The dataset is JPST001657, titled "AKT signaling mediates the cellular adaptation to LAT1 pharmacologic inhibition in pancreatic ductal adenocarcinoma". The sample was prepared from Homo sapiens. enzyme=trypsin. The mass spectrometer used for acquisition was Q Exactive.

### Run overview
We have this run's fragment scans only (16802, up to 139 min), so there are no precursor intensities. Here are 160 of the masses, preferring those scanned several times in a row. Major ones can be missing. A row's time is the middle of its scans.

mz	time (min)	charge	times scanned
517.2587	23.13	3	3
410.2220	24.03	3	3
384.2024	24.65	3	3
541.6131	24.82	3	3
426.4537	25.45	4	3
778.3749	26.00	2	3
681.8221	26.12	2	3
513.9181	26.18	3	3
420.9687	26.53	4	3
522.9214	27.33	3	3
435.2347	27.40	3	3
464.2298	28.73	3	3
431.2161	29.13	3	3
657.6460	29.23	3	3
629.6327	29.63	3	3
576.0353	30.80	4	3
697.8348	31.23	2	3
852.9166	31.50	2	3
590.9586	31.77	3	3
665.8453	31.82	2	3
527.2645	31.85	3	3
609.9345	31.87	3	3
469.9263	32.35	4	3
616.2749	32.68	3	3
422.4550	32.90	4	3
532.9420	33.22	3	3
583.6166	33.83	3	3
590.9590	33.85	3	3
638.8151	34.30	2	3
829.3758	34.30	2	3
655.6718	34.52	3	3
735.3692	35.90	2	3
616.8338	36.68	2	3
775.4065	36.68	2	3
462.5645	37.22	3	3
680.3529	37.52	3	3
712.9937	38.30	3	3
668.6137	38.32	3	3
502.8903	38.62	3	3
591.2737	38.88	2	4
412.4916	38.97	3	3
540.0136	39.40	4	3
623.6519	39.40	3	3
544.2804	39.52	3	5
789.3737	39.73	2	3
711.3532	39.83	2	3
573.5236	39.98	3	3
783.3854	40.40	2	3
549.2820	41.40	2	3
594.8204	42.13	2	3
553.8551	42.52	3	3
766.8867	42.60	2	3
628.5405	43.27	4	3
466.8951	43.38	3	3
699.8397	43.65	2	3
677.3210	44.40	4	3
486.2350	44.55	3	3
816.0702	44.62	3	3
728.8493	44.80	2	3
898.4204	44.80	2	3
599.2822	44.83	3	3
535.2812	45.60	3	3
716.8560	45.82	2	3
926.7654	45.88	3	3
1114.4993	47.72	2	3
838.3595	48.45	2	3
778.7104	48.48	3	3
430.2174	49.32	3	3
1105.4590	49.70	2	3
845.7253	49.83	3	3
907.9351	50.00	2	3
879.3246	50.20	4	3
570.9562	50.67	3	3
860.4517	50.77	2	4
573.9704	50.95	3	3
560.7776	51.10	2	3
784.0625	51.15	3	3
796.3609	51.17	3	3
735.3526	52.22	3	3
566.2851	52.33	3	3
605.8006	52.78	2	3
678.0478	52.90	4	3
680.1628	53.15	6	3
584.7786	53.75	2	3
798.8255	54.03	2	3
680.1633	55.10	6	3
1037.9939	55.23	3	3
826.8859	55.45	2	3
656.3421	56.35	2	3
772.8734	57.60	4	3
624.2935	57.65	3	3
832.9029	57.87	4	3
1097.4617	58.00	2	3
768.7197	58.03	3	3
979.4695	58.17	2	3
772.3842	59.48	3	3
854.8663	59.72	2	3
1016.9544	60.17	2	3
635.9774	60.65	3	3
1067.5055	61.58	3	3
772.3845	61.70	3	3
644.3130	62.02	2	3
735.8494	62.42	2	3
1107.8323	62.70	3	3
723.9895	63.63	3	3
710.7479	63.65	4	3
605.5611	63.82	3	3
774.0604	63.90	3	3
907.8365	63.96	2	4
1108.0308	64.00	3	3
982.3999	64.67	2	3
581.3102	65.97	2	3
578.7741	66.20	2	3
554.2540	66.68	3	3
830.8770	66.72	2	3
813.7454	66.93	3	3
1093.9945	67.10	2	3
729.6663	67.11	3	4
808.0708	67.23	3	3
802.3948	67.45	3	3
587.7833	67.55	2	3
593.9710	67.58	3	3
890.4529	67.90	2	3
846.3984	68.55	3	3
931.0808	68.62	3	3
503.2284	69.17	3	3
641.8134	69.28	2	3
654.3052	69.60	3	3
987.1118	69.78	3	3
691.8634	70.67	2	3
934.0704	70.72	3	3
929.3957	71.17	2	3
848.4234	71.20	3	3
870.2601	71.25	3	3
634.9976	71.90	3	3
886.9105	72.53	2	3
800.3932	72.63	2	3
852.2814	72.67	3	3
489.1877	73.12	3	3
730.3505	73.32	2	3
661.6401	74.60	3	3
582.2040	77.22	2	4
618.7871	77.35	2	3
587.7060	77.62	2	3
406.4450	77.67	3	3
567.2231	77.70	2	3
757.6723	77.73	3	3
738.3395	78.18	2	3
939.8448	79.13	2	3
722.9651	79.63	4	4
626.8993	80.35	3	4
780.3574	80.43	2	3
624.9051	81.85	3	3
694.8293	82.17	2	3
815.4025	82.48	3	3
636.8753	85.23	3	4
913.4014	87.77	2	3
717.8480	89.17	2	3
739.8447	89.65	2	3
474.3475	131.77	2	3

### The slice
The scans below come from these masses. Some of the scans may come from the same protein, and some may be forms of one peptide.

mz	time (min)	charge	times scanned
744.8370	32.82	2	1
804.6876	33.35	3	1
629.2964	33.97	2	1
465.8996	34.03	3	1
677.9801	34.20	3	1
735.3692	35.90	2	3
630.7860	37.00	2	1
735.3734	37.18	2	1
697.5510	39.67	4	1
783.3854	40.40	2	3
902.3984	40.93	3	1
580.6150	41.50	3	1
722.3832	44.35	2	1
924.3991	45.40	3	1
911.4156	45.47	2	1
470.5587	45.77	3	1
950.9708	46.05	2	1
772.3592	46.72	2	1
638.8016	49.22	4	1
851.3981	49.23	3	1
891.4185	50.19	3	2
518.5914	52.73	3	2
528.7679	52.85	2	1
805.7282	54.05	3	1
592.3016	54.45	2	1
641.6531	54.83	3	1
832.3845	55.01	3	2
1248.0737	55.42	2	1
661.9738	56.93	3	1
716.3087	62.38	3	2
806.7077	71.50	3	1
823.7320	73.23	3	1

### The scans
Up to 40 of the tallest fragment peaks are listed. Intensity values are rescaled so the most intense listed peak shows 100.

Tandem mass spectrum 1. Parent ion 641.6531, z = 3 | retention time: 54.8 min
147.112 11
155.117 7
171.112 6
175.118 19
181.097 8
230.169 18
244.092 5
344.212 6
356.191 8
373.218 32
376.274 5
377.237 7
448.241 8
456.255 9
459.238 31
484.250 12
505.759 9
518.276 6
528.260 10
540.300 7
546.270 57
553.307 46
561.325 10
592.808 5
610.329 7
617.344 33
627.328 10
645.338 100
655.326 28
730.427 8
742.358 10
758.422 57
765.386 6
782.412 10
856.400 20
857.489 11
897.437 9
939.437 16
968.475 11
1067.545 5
Plausible peptides:
* (tmt)-NDSVIVADQTPT(ph)PTR 98%
Peak annotations: b4 645.34 | b5 758.42 | b3 546.27 | y5-H3PO4 553.31 | a4 617.34 | y3 373.22 | b2 459.24 | y1 175.12 | tag ion 230.17 | y9-H3PO4 968.48 | b6 857.49 | b3-H2O 528.26 | b4-H2O 627.33 | y7-H3PO4 782.41 | y4-H3PO4 456.26 | y8-H3PO4 897.44 | a5 730.43 | y3-NH3 356.19 | b1 344.21 | a3 518.28 | internal VA 171.11 | internal DQ 244.09 | y10-H3PO4 1067.55

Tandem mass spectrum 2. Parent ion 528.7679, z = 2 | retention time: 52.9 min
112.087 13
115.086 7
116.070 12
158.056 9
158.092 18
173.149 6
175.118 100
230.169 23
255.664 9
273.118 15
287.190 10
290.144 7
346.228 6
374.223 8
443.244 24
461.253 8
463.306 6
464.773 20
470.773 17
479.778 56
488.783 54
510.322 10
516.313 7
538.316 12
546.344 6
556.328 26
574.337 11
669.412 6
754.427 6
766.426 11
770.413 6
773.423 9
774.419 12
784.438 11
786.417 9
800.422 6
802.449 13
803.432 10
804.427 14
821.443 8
Plausible peptides:
* (tmt)-GSS(ph)LLDR 95%
Peak annotations: y1 175.12 | precursor-H3PO4++ 479.78 | b4-H3PO4 556.33 | b3-H3PO4 443.24 | tag ion 230.17 | y1-NH3 158.09 | y2-NH3 273.12 | immonium R-NH3 112.09 | b6-H3PO4 784.44 | b1 287.19 | b2 374.22 | y4 516.31 | y2 290.14 | b5-H3PO4 669.41 | a2 346.23

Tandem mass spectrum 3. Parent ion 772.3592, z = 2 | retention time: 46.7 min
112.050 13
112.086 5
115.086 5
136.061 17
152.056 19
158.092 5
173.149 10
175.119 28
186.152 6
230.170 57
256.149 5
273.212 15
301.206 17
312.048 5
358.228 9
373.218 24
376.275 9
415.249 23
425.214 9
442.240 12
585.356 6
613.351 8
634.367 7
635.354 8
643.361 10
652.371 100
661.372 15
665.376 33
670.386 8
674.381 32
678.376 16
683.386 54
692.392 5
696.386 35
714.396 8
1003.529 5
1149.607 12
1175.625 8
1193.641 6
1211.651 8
Plausible peptides:
* (tmt)-AGGPTT(ph)PLS(ph)PTR 98%
Peak annotations: y6-H3PO4 652.37 | tag ion 230.17 | b6-H3PO4 696.39 | y1 175.12 | y3 373.22 | b3 415.25 | b1 301.21 | a1 273.21 | y4-H3PO4 442.24 | b2 358.23 | b5 613.35 | a5 585.36 | y1-NH3 158.09 | immonium R-NH3 112.09

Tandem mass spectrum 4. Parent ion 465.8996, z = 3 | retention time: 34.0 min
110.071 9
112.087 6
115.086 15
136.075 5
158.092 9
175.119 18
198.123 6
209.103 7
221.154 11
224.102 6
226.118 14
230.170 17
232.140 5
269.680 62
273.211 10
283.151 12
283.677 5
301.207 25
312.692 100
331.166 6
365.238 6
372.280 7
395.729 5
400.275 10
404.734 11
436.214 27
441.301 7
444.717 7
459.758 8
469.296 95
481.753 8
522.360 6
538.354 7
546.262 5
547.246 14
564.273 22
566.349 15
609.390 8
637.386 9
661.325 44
Plausible peptides:
* (tmt)-AVS(ph)PAPQSSSR 99%
Peak annotations: b3-H3PO4 469.30 | y6 661.33 | y4 436.21 | b1 301.21 | y5 564.27 | y1 175.12 | tag ion 230.17 | b4-H3PO4 566.35 | internal PQ 226.12 | y5-NH3 547.25 | b2 400.28 | a1 273.21 | y1-NH3 158.09 | b5-H3PO4 637.39 | a2 372.28 | immonium R-NH3 112.09 | y6++ 331.17 | internal PQ-CO 198.12 | y5-H2O 546.26

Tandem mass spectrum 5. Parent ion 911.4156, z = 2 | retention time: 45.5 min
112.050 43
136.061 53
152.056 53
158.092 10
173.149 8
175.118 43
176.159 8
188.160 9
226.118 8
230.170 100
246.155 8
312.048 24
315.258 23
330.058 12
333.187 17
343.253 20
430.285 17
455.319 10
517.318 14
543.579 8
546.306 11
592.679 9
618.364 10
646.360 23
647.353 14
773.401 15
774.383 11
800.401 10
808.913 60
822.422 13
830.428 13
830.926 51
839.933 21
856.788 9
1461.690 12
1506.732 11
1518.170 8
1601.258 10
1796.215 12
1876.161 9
Plausible peptides:
* (tmt)-LSSEM(ox)NTS(ph)TVNSAR 60%
* (tmt)-LSSEM(ox)NT(ph)STVNSAR 30%
* (tmt)-LSSEM(ox)NTST(ph)VNSAR 5%
Peak annotations for the first candidate: tag ion 230.17 | y1 175.12 | a1 315.26 | b4 646.36 | b1 343.25 | y3 333.19 | b2 430.29 | b3 517.32 | a4 618.36 | y1-NH3 158.09 | y2 246.16

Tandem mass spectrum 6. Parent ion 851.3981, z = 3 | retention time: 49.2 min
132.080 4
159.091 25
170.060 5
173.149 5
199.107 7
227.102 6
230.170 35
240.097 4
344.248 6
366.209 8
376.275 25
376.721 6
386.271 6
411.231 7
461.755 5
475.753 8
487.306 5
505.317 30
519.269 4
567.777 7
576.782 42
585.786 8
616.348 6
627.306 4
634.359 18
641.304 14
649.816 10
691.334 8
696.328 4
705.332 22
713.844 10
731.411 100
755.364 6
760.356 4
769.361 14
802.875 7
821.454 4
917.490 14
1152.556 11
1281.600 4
Plausible peptides:
* (tmt)-RGHTAS(ph)ESDEQQWPEEK(tmt) 95%
Peak annotations: y4 731.41 | b9-H3PO4++ 576.78 | tag ion 230.17 | y2 505.32 | y1 376.28 | immonium W 159.09 | b11-H3PO4++ 705.33 | y3 634.36 | b10-H3PO4++ 641.30 | b12-H3PO4++ 769.36 | y5 917.49 | b9-H3PO4 1152.56 | y4++ 366.21 | b7-H3PO4++ 475.75 | b6-H3PO4++ 411.23 | internal PE-CO 199.11 | b1 386.27 | b5++ 376.72 | internal PE 227.10 | y3-H2O 616.35 | y2-H2O 487.31 | b10-H3PO4 1281.60 | b8-H3PO4++ 519.27 | b6-H3PO4 821.45

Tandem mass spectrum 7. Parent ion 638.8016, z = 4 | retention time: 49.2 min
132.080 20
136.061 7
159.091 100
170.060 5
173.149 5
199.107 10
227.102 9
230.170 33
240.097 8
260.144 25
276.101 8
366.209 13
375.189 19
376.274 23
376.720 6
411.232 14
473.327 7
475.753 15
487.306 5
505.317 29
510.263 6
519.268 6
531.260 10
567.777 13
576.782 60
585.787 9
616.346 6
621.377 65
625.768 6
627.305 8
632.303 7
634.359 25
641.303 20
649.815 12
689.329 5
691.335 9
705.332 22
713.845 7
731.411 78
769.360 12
The same neutral mass as scan 6, at another charge and at about the same time. The peaks in common include scan 6's b5++, y1, y2, y3, y4 and y4++.
Plausible peptides:
* (tmt)-RGHTAS(ph)ESDEQQWPEEK(tmt) 95%
Peak annotations: immonium W 159.09 | y4 731.41 | b9-H3PO4++ 576.78 | tag ion 230.17 | y2 505.32 | y3 634.36 | y1 376.27 | b11-H3PO4++ 705.33 | b10-H3PO4++ 641.30 | b7-H3PO4++ 475.75 | b6-H3PO4++ 411.23 | y4++ 366.21 | b12-H3PO4++ 769.36 | internal PE-CO 199.11 | internal PE 227.10 | b5++ 376.72 | b8-H3PO4++ 519.27 | b9++ 625.77 | y3-H2O 616.35 | y2-H2O 487.31

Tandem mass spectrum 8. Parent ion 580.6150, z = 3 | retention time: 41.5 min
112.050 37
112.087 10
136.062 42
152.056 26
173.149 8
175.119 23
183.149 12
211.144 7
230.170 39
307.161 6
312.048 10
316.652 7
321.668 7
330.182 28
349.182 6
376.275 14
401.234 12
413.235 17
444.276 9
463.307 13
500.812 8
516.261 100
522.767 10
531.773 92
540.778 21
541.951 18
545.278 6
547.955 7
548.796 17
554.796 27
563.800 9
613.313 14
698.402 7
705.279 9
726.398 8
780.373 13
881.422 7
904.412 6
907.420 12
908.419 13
Plausible peptides:
* (tmt)-GNDPLTSS(ph)PGRSSR 55%
* (tmt)-GNDPLTS(ph)SPGRSSR 25%
* (tmt)-GNDPLT(ph)SSPGRSSR 15%
Peak annotations for the first candidate: b3 516.26 | tag ion 230.17 | y6++ 330.18 | y1 175.12 | b4 613.31 | b2 401.23 | immonium R-NH3 112.09 | y11-H3PO4++ 563.80 | b5 726.40 | a5 698.40 | y6-NH3++ 321.67 | precursor-H3PO4+++ 547.96 | y5-NH3 545.28 | y3 349.18

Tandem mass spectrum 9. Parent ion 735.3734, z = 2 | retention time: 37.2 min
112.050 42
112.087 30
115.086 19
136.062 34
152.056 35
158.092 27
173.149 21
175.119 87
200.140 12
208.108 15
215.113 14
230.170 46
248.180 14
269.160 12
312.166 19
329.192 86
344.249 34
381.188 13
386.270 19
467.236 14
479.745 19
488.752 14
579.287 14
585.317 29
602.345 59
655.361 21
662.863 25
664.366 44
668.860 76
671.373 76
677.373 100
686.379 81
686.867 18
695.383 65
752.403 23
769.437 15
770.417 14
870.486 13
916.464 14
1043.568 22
Plausible peptides:
* (tmt)-RTDALTSS(ph)PGR 75%
* (tmt)-RTDALTS(ph)SPGR 10%
* (tmt)-RTDALT(ph)SSPGR 5%
Peak annotations for the first candidate: y1 175.12 | y3 329.19 | precursor-H3PO4++ 686.38 | b3 602.35 | tag ion 230.17 | immonium R-NH3 112.09 | b3-NH3 585.32 | y1-NH3 158.09 | b8-H3PO4 1043.57 | b4-H2O 655.36 | y3-NH3 312.17 | b1 386.27 | b5-NH3 769.44 | y8-H3PO4 770.42 | y2-NH3 215.11 | b6-NH3 870.49

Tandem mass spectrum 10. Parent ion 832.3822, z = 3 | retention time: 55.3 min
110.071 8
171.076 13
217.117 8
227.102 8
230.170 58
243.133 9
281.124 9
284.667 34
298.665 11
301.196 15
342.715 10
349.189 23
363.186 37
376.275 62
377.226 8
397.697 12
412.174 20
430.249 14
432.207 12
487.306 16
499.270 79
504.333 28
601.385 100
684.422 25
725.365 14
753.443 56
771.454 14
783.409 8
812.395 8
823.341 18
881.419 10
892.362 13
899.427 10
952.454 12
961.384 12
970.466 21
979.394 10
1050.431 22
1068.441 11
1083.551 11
Plausible peptides:
* (tmt)-AES(ph)PESSAIESTQST(ph)PQK(tmt) 98%
Peak annotations: y3 601.39 | b3-H3PO4 499.27 | y1 376.28 | tag ion 230.17 | y2 504.33 | y4-H3PO4 684.42 | b8-H2O 1050.43 | b8-H3PO4 970.47 | b5 823.34 | y2-NH3 487.31 | y3++ 301.20 | b2 430.25 | y5-H3PO4 771.45 | b5-H3PO4 725.37 | b6-H2O 892.36 | b8 1068.44 | b9-H3PO4 1083.55 | b7-H3PO4 899.43 | b7-H2O 979.39 | y4-H3PO4++ 342.72 | internal IE 243.13 | internal PE 227.10 | b6-H3PO4 812.40

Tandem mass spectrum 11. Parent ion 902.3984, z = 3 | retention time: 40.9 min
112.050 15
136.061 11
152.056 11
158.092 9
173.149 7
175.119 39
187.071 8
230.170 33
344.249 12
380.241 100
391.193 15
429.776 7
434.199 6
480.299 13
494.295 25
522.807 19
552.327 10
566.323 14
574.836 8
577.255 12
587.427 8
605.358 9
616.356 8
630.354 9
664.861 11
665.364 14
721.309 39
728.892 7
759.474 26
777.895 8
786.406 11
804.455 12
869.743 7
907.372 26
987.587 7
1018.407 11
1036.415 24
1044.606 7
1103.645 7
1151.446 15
Plausible peptides:
* (tmt)-K(tmt)GDVEGSQS(ph)QDEGEGSGESER 90%
Peak annotations: b3++ 380.24 | y1 175.12 | y7 721.31 | tag ion 230.17 | b3 759.47 | y9 907.37 | b5++ 494.30 | y10 1036.42 | b6++ 522.81 | y11 1151.45 | y3 391.19 | b9-H3PO4++ isotope 665.36 | b7++ 566.32 | y5 577.26 | b9-H3PO4++ 664.86 | b11-H3PO4++ 786.41 | y10-H2O 1018.41 | b8++ 630.35 | y1-NH3 158.09 | b1 587.43 | internal EG 187.07 | b6 1044.61 | b4++ 429.78 | b10-H3PO4++ 728.89 | b5 987.59 | precursor-H3PO4+++ 869.74

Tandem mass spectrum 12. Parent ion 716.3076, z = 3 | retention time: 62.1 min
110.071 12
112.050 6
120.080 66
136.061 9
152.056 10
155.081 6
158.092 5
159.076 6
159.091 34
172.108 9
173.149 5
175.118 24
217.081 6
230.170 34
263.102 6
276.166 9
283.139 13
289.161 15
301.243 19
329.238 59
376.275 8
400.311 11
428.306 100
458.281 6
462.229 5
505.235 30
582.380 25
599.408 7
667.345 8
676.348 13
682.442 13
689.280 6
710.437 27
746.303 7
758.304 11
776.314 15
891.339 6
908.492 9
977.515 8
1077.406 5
Plausible peptides:
* (tmt)-VVPGQFDDADSS(ph)DSENR 80%
* (tmt)-VVPGQFDDADS(ph)SDSENR 15%
Peak annotations for the first candidate: b2 428.31 | immonium F 120.08 | b1 329.24 | tag ion 230.17 | y4 505.24 | b5 710.44 | b4 582.38 | y1 175.12 | a1 301.24 | y2 289.16 | y7-H3PO4 776.31 | internal PGQ 283.14 | a5 682.44 | a2 400.31 | y8-H3PO4 891.34 | y6-H3PO4 689.28 | internal FD 263.10 | internal SE 217.08 | internal PG 155.08 | y1-NH3 158.09 | y10-H3PO4 1077.41

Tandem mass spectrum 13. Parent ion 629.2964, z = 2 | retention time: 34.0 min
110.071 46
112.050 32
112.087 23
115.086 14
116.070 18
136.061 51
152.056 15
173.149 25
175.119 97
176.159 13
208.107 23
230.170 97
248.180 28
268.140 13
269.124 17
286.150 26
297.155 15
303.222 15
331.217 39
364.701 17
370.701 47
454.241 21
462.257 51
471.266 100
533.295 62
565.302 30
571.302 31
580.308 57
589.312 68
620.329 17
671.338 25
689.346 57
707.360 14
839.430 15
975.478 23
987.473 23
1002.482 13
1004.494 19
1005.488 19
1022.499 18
Plausible peptides:
* (tmt)-TMASS(ph)PAQR 98%
Peak annotations: y4 471.27 | y1 175.12 | tag ion 230.17 | b3 533.30 | b5-H3PO4 689.35 | precursor-H3PO4++ 580.31 | b2 462.26 | b1 331.22 | y2-NH3 286.15 | immonium R-NH3 112.09 | y4-NH3 454.24 | b4 620.33 | a1 303.22 | internal PAQ 297.16

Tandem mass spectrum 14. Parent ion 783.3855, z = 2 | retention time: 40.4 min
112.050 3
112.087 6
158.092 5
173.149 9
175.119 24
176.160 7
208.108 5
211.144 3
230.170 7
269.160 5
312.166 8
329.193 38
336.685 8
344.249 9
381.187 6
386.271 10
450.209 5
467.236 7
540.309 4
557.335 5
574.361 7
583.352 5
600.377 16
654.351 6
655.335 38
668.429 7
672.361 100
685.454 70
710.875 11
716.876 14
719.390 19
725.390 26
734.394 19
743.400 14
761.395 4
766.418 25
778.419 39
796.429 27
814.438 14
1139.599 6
Plausible peptides:
* (tmt)-RGNDPLTSS(ph)PGR 75%
* (tmt)-RGNDPLTS(ph)SPGR 5%
* (tmt)-RGNDPLT(ph)SSPGR 5%
Peak annotations for the first candidate: b4 672.36 | b4-NH3 655.34 | y3 329.19 | y8-H3PO4 796.43 | y1 175.12 | precursor-H3PO4++ 734.39 | b1 386.27 | y3-NH3 312.17 | tag ion 230.17 | b9-H3PO4 1139.60 | immonium R-NH3 112.09 | b4-H2O 654.35 | y1-NH3 158.09 | b3 557.34 | b3-NH3 540.31 | internal PL 211.14

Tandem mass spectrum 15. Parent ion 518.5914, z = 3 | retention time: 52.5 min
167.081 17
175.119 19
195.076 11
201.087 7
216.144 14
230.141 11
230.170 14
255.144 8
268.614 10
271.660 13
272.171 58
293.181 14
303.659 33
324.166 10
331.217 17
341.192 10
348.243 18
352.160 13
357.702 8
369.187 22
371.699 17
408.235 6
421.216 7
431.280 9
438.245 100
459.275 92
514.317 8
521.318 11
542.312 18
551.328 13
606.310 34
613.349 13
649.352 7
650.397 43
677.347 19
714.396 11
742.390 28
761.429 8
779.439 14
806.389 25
Plausible peptides:
* (tmt)-TQM(ox)AEVLPS(ph)PR 99%
Peak annotations: y4-H3PO4 438.25 | b2 459.28 | y2 272.17 | y6-H3PO4 650.40 | b3 606.31 | b5-CH4SO 742.39 | b5 806.39 | b4 677.35 | y1 175.12 | b3-CH4SO 542.31 | b1 331.22 | y7-H3PO4 779.44 | tag ion 230.17 | y5-H3PO4 551.33 | b4-CH4SO 613.35 | y3-H3PO4 341.19 | y4++ 268.61 | a2 431.28 | y2-NH3 255.14 | internal AE 201.09 | a4 649.35

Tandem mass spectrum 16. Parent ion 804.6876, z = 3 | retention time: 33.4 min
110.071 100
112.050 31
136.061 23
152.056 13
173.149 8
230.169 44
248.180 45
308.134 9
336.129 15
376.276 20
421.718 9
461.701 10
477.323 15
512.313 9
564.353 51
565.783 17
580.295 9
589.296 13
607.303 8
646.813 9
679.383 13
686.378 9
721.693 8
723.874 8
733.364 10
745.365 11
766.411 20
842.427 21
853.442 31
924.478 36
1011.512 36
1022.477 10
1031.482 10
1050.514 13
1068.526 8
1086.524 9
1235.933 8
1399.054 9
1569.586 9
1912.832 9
Plausible peptides:
* (tmt)-RGSSSSS(ph)PEHS(ph)ASSDSTK(tmt) 10%
* (tmt)-RGS(ph)SSSSPEHS(ph)ASSDSTK(tmt) 10%
* (tmt)-RGS(ph)SSSS(ph)PEHSASSDSTK(tmt) 10%
* (tmt)-RGSSS(ph)SSPEHS(ph)ASSDSTK(tmt) 10%
* another sequence or form 60%
Peak annotations for the first candidate: immonium H 110.07 | y3 564.35 | tag ion 230.17 | y7 924.48 | y6 853.44 | y1 376.28 | y5 766.41 | y9-H3PO4++ 565.78 | y2 477.32 | y4 679.38 | b5-H2O 686.38 | b3-H2O 512.31 | b9-H3PO4 1086.52

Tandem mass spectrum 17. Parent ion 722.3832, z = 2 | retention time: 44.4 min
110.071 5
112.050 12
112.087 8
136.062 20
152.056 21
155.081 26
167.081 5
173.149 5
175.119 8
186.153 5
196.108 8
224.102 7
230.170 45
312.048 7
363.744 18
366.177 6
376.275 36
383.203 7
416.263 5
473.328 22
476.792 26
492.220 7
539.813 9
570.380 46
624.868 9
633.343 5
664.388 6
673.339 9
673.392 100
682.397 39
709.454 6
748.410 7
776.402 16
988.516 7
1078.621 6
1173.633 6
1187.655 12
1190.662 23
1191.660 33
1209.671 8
Plausible peptides: no confident match

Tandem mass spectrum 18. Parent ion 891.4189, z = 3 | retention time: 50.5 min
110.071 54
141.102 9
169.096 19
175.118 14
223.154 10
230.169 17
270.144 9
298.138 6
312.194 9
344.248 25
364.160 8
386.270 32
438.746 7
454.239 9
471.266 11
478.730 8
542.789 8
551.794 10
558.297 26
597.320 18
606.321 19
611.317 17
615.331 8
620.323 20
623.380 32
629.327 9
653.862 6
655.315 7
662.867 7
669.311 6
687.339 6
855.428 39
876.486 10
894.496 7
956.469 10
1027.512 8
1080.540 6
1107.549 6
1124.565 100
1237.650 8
Plausible peptides:
* (tmt)-RPAS(ph)PSS(ph)PEHLPATPAESPAQR 65%
* (tmt)-RPAS(ph)PS(ph)SPEHLPATPAESPAQR 30%
Peak annotations for the first candidate: y11 1124.57 | immonium H 110.07 | y8 855.43 | b1 386.27 | b4-H3PO4 623.38 | y5 558.30 | internal PA 169.10 | tag ion 230.17 | y1 175.12 | y4 471.27 | y9 956.47 | internal PAT 270.14 | y4-NH3 454.24 | internal PA-CO 141.10 | b4-H3PO4++ 312.19 | y12 1237.65 | y10 1027.51 | internal PEH 364.16 | b10-H3PO4++ 669.31 | y6 687.34 | internal PAE 298.14

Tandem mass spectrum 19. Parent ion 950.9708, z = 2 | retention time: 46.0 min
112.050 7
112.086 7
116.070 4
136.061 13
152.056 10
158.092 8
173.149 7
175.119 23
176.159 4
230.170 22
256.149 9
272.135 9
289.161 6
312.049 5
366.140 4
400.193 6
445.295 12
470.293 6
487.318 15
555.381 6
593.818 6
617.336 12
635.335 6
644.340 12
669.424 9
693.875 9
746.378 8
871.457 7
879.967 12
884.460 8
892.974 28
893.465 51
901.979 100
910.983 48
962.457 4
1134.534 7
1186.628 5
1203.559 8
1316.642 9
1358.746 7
Plausible peptides:
* (tmt)-TRLS(ph)TASEETVQNR 95%
Peak annotations: precursor-H3PO4++ 901.98 | y1 175.12 | tag ion 230.17 | b2 487.32 | b10-H3PO4++ 644.34 | y5 617.34 | b4-H3PO4 669.42 | y12-H3PO4 1316.64 | y2-NH3 272.14 | b11-H3PO4++ 693.88 | y6 746.38 | y11-H3PO4 1203.56 | y1-NH3 158.09 | immonium R-NH3 112.09 | y10 1134.53 | b2-NH3 470.29 | b9-H3PO4++ 593.82 | y3-NH3 400.19 | y2 289.16 | b9-H3PO4 1186.63 | y8 962.46

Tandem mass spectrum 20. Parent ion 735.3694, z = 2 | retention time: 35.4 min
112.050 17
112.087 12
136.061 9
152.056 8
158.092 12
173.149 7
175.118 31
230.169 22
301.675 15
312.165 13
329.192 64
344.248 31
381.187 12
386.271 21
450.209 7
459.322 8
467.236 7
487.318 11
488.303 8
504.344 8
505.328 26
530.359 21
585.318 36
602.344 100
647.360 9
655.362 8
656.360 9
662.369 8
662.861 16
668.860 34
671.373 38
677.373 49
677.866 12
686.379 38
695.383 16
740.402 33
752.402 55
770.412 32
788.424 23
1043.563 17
Plausible peptides:
* (tmt)-RTDALTSS(ph)PGR 85%
* (tmt)-RTDALTS(ph)SPGR 5%
* (tmt)-RTDALT(ph)SSPGR 5%
Peak annotations for the first candidate: b3 602.34 | y3 329.19 | precursor-H3PO4++ 686.38 | b3-NH3 585.32 | y8-H3PO4 770.41 | y1 175.12 | tag ion 230.17 | b1 386.27 | b8-H3PO4 1043.56 | y3-NH3 312.17 | immonium R-NH3 112.09 | y1-NH3 158.09 | b2 487.32 | b4-NH3 656.36 | a2 459.32

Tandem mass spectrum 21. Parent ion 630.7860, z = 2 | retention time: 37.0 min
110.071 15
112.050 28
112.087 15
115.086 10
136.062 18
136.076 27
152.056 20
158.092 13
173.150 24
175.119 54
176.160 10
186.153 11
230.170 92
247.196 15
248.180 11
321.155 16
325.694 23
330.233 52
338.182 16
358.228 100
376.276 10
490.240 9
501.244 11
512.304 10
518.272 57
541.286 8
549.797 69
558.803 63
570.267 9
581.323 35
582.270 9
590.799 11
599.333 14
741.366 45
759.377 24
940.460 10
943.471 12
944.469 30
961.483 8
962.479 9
Plausible peptides:
* (tmt)-QPGS(ph)PM(ox)YR 99%
Peak annotations: b1 358.23 | tag ion 230.17 | y4-CH4SO 518.27 | y1 175.12 | a1 330.23 | b4-H3PO4 581.32 | immonium Y 136.08 | y2-NH3 321.16 | y2 338.18 | immonium R-NH3 112.09 | y1-NH3 158.09 | b3 512.30 | y4 582.27

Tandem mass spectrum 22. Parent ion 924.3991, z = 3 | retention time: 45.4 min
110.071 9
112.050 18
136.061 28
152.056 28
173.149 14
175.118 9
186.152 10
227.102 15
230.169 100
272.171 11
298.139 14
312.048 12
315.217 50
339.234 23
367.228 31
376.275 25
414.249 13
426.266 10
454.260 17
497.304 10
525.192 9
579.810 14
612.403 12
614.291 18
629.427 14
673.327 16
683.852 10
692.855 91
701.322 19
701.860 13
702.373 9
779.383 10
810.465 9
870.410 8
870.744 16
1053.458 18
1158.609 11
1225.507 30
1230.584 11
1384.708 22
Plausible peptides:
* (tmt)-HSC(cam)SPM(ox)GDGDPEAMEES(ph)PRK(tmt) 90%
Peak annotations: tag ion 230.17 | y10-H3PO4++ 692.86 | y3++ 315.22 | b1 367.23 | b10-CH4SO 1225.51 | y1 376.28 | a1 339.23 | y10-H3PO4 1384.71 | b4 701.32 | b3 614.29 | b8-CH4SO 1053.46 | b2 454.26 | a4 673.33 | internal PE 227.10 | y8-H3PO4++ 579.81 | y3 629.43 | internal PEA 298.14 | y5-H3PO4++ 414.25 | y3-NH3 612.40 | y8-H3PO4 1158.61 | a2 426.27 | immonium H 110.07

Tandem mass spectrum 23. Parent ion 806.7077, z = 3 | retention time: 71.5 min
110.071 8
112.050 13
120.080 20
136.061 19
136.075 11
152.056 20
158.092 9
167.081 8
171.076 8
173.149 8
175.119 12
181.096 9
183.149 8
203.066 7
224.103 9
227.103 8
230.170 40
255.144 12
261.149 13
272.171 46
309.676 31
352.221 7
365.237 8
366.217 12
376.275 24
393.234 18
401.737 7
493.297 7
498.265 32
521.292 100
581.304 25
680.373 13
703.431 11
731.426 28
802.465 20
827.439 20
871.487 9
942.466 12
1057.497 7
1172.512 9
Plausible peptides:
* (tmt)-YQPLASTASDNDFVT(ph)PEPR as its M+1 isotope 99%
Peak annotations: b2 521.29 | y2 272.17 | tag ion 230.17 | y4 498.27 | b4 731.43 | y5-H3PO4 581.30 | b5 802.47 | immonium F 120.08 | y7-H3PO4 827.44 | b1 393.23 | y6-H3PO4 680.37 | y2-NH3 255.14 | y1 175.12 | y8-H3PO4 942.47 | a4 703.43 | immonium Y 136.08 | b6-H2O 871.49 | y1-NH3 158.09 | a1 365.24 | internal PE 227.10 | internal SD 203.07 | a2 493.30

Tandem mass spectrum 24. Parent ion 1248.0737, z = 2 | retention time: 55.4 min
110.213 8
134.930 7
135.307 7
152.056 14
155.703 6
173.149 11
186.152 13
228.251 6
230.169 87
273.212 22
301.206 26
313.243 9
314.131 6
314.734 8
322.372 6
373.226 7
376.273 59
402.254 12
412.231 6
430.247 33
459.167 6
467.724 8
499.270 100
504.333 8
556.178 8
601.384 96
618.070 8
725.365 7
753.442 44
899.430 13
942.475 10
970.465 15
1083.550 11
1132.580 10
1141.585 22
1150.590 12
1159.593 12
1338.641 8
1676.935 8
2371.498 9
The same neutral mass as scan 10, in a different charge state and at about the same time. The peaks in common include that scan's b2, y1, y2 and y3.
Plausible peptides:
* (tmt)-AES(ph)PESSAIESTQST(ph)PQK(tmt) 70%
* (tmt)-AES(ph)PESSAIESTQS(ph)TPQK(tmt) 10%
* (tmt)-AES(ph)PESSAIES(ph)TQSTPQK(tmt) 5%
* (tmt)-AES(ph)PESSAIEST(ph)QSTPQK(tmt) 5%
Peak annotations for the first candidate: b3-H3PO4 499.27 | y3 601.38 | tag ion 230.17 | y1 376.27 | b2 430.25 | b1 301.21 | a1 273.21 | b8-H3PO4 970.47 | b7-H3PO4 899.43 | a2 402.25 | b9-H3PO4 1083.55 | y2 504.33 | b5-H3PO4 725.37 | internal PES 314.13

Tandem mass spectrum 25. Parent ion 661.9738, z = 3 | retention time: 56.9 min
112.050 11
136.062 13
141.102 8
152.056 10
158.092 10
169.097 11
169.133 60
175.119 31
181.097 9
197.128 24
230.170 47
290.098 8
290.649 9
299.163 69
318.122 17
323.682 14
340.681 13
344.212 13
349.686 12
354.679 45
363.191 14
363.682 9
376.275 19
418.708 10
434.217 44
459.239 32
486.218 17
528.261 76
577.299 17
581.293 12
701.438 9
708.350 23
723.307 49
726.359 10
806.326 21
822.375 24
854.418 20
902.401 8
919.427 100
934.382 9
Plausible peptides:
* (tmt)-NDS(ph)PTQIPVSSDVC(cam)R 99%
Peak annotations: y8 919.43 | b3-H3PO4 528.26 | internal PV-CO 169.13 | y6 723.31 | tag ion 230.17 | y3 434.22 | b2 459.24 | y1 175.12 | internal PV 197.13 | y7 822.38 | b5-H2O 806.33 | b6-H3PO4 854.42 | y2-NH3 318.12 | internal PVSSD 486.22 | b1 344.21 | b5-H3PO4 726.36 | y1-NH3 158.09 | b6-H2O 934.38 | internal SSD 290.10 | y8-NH3 902.40

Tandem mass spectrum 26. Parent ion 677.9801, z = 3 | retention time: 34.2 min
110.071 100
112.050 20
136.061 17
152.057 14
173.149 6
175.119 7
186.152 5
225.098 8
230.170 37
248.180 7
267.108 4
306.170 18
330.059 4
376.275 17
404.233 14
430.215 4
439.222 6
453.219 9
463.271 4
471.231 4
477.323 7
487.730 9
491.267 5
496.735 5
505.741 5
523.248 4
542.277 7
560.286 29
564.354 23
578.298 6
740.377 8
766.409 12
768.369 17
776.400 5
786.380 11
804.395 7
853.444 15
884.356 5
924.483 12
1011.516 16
Plausible peptides:
* (tmt)-SSSS(ph)PEHSASSDSTK(tmt) 60%
* (tmt)-SSSSPEHS(ph)ASSDSTK(tmt) 35%
Peak annotations for the first candidate: immonium H 110.07 | tag ion 230.17 | b4-H3PO4 560.29 | y3 564.35 | y1 376.28 | y8 1011.52 | y6 853.44 | b2 404.23 | y7 924.48 | y5 766.41 | b6-H3PO4 786.38 | internal HS 225.10 | y2 477.32 | b8-H3PO4++ 505.74 | b3 491.27 | b6 884.36 | a3 463.27 | internal EH 267.11

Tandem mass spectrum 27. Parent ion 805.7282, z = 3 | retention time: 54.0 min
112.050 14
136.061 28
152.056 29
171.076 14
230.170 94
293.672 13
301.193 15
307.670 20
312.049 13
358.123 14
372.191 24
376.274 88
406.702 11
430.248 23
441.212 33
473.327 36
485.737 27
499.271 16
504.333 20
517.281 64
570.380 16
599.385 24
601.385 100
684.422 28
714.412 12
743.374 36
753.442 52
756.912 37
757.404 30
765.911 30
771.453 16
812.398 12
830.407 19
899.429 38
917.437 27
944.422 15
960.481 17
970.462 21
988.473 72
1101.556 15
Compared with scan 10, this peptide measures about 79.96 Da lighter. Recurring here: scan 10's b2, y1, y2, y3 and y3++. Shifted by that mass: that scan's b5 to 743.37, b8 to 988.47.
Plausible peptides:
* (tmt)-AESPESSAIESTQST(ph)PQK(tmt) 95%
Peak annotations: y3 601.39 | tag ion 230.17 | y1 376.27 | b8 988.47 | b3 517.28 | b7-H2O 899.43 | b5 743.37 | y4-H3PO4 684.42 | b7 917.44 | b2 430.25 | b8-H2O 970.46 | y2 504.33 | b6 830.41 | a8 960.48 | y5-H3PO4 771.45 | b3-H2O 499.27 | y3++ 301.19 | b9 1101.56 | b6-H2O 812.40

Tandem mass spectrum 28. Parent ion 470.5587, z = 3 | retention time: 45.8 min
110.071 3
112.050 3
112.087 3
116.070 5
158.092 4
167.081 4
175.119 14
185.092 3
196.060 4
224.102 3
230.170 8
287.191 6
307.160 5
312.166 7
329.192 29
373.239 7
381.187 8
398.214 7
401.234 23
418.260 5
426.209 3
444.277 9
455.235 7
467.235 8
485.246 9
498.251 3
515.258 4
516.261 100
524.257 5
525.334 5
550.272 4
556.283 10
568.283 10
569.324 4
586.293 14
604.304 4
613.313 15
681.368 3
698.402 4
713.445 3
Plausible peptides:
* (tmt)-GNDPLTSS(ph)PGR 95%
Peak annotations: b3 516.26 | y3 329.19 | b2 401.23 | b4 613.31 | y1 175.12 | y6-H3PO4 586.29 | y5-H3PO4 485.25 | tag ion 230.17 | y3-NH3 312.17 | a2 373.24 | y4-H3PO4 398.21 | b1 287.19 | y1-NH3 158.09 | b3-H2O 498.25 | immonium R-NH3 112.09

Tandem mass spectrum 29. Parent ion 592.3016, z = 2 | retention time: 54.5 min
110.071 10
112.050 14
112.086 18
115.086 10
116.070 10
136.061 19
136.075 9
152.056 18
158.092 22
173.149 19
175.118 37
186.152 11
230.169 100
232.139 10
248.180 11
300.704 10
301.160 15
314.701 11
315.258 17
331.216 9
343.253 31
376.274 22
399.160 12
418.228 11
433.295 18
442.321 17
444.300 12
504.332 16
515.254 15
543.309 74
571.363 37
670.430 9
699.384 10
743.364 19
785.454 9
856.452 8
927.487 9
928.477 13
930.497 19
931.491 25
Plausible peptides:
* (tmt)-LVEVDS(ph)GR 99%
Peak annotations: tag ion 230.17 | precursor-H3PO4++ 543.31 | b3 571.36 | y1 175.12 | b1 343.25 | y1-NH3 158.09 | y7-H3PO4 743.36 | immonium R-NH3 112.09 | b2 442.32 | a1 315.26 | y3-H3PO4 301.16 | y5-H3PO4 515.25 | y2 232.14 | b5 785.45 | b4 670.43

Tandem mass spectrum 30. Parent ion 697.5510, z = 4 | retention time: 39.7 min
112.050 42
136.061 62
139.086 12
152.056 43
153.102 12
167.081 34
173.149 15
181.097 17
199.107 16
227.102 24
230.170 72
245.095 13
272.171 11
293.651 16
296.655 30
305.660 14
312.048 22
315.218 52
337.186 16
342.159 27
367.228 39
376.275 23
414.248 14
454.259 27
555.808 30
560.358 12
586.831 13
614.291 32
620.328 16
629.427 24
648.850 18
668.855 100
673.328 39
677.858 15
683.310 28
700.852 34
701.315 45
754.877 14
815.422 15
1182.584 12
Against scan 22, this peptide measures about 16.00 Da heavier. Recurring here: scan 22's b1, b2, b3, b4, y1, y3 and y3++.
Plausible peptides:
* (tmt)-HSC(cam)SPM(ox)GDGDPEAM(ox)EES(ph)PRK(tmt) 90%
Peak annotations: tag ion 230.17 | y3++ 315.22 | b4 701.32 | b1 367.23 | a4 673.33 | y10-H3PO4++ 700.85 | b3 614.29 | b4-H2O 683.31 | b2 454.26 | b4-H2O++ 342.16 | y3 629.43 | y1 376.28 | y5-H3PO4++ 414.25

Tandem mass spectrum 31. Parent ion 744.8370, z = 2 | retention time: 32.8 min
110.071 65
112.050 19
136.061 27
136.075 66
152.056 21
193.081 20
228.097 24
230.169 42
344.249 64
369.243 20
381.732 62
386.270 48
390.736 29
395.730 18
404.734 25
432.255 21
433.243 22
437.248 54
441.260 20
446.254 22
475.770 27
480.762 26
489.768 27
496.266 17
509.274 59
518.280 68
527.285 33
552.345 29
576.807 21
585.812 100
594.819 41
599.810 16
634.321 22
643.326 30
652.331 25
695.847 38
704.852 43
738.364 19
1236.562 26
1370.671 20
Plausible peptides:
* (tmt)-RPSTHT(ph)SGYSS 45%
* (tmt)-RPS(ph)THTSGYSS 40%
* (tmt)-RPST(ph)HTSGYSS 5%
Peak annotations for the first candidate: b8-H3PO4++ 518.28 | immonium Y 136.08 | immonium H 110.07 | b1 386.27 | tag ion 230.17 | precursor-H3PO4++ 695.85 | b10-H3PO4++ 643.33 | b3-H2O 552.35 | b7-H3PO4++ 489.77 | b5++ 404.73 | b6-H3PO4++ 446.25 | y2 193.08 | b5-H2O++ 395.73 | b9-H3PO4++ 599.81

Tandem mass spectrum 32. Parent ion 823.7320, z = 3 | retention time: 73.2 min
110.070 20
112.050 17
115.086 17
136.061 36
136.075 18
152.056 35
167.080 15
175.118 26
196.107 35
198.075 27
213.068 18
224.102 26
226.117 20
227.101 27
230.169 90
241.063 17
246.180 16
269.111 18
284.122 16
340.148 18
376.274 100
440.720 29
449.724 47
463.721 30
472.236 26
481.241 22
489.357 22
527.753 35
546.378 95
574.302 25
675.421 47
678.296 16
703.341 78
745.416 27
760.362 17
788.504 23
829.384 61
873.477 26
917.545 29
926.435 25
Plausible peptides:
* (tmt)-ENTEGS(ph)PQEDGVELEGLK(tmt) 99%
Peak annotations: y1 376.27 | y3 546.38 | tag ion 230.17 | b4 703.34 | b6-H3PO4 829.38 | y4 675.42 | y6 917.55 | b3 574.30 | b7-H3PO4 926.44 | y5 788.50 | y2 489.36 | internal PQ 226.12 | b5 760.36

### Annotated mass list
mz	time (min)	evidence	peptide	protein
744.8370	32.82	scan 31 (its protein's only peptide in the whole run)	(tmt)-RPSTHT(ph)SGYSS (site uncertain)	DISP2 (rests on one peptide)
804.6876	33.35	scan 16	(tmt)-RGSSSSS(ph)PEHS(ph)ASSDSTK(tmt) (only a guess)	USP36, if the peptide is right
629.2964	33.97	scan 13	(tmt)-TMASS(ph)PAQR	MCM2
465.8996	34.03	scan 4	(tmt)-AVS(ph)PAPQSSSR	USP36
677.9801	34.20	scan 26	(tmt)-SSSS(ph)PEHSASSDSTK(tmt) (site uncertain)	USP36
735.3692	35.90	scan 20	(tmt)-RTDALTSS(ph)PGR (site uncertain)	MCM2
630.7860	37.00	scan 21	(tmt)-QPGS(ph)PM(ox)YR	USP36
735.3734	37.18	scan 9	(tmt)-RTDALTSS(ph)PGR (site uncertain)	MCM2
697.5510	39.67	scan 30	(tmt)-HSC(cam)SPM(ox)GDGDPEAM(ox)EES(ph)PRK(tmt)	USP36
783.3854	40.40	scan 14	(tmt)-RGNDPLTSS(ph)PGR (site uncertain)	MCM2
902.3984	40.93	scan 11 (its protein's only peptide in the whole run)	(tmt)-K(tmt)GDVEGSQS(ph)QDEGEGSGESER	SMC3 (rests on one peptide)
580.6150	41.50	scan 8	(tmt)-GNDPLTSS(ph)PGRSSR (site uncertain)	MCM2
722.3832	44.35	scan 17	unknown	-
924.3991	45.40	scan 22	(tmt)-HSC(cam)SPM(ox)GDGDPEAMEES(ph)PRK(tmt)	USP36
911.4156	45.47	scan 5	(tmt)-LSSEM(ox)NTS(ph)TVNSAR (site uncertain)	LMNB1
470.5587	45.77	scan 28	(tmt)-GNDPLTSS(ph)PGR	MCM2
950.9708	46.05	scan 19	(tmt)-TRLS(ph)TASEETVQNR	WDR62
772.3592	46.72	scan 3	(tmt)-AGGPTT(ph)PLS(ph)PTR	LMNB1
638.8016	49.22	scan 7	(tmt)-RGHTAS(ph)ESDEQQWPEEK(tmt)	PDS5B
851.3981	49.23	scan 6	(tmt)-RGHTAS(ph)ESDEQQWPEEK(tmt)	PDS5B
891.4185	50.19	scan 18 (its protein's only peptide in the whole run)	(tmt)-RPAS(ph)PSS(ph)PEHLPATPAESPAQR (site uncertain)	SUDS3 (rests on one peptide)
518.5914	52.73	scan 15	(tmt)-TQM(ox)AEVLPS(ph)PR	TOP2A
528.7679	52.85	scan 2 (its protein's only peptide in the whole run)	(tmt)-GSS(ph)LLDR	TTC7B (or a close relative) (rests on one peptide)
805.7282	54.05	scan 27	(tmt)-AESPESSAIESTQST(ph)PQK(tmt)	PDS5B
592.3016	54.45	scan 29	(tmt)-LVEVDS(ph)GR	LMNB1
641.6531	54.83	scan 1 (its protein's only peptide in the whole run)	(tmt)-NDSVIVADQTPT(ph)PTR	ATF2 (rests on one peptide)
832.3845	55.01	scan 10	(tmt)-AES(ph)PESSAIESTQST(ph)PQK(tmt)	PDS5B
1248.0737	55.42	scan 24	(tmt)-AES(ph)PESSAIESTQST(ph)PQK(tmt) (site uncertain)	PDS5B
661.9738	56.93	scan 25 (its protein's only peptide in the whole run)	(tmt)-NDS(ph)PTQIPVSSDVC(cam)R	TBC1D15 (rests on one peptide)
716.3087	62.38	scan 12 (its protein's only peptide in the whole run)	(tmt)-VVPGQFDDADSS(ph)DSENR (site uncertain)	RIOK1 (rests on one peptide)
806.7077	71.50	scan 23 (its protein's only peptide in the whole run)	(tmt)-YQPLASTASDNDFVT(ph)PEPR as its M+1 isotope	NCAPD2 (rests on one peptide)
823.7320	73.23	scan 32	(tmt)-ENTEGS(ph)PQEDGVELEGLK(tmt)	TOP2A

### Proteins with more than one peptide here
- Scans 3, 5 and 29: 3 peptides of Lamin-B1 (LMNB1, P20700). These scans cover residues 15-26, 227-234 and 277-290 of its 586 residues.
- Scans 4, 21, 22, 26 and 30: 4 peptides of Ubiquitin carboxyl-terminal hydrolase 36 (USP36, Q9P275). These scans cover residues 611-625, 740-750, 868-875 and 936-955 of its 1123 residues. Scan 16 may belong here too.
- Scans 6, 7, 10, 24 and 27: 2 peptides of Sister chromatid cohesion protein PDS5 homolog B (PDS5B, Q9NTI5). These scans cover residues 1252-1268 and 1356-1373 of its 1447 residues.
- Scans 8, 9, 13, 14, 20 and 28: 5 peptides of DNA replication licensing factor MCM2 (MCM2, P49736). These scans cover residues 9-17 and 19-44 of its 904 residues.
- Scans 15 and 32: 2 peptides of DNA topoisomerase 2-alpha (TOP2A, P11388). These scans cover residues 1205-1215 and 1242-1259 of its 1531 residues.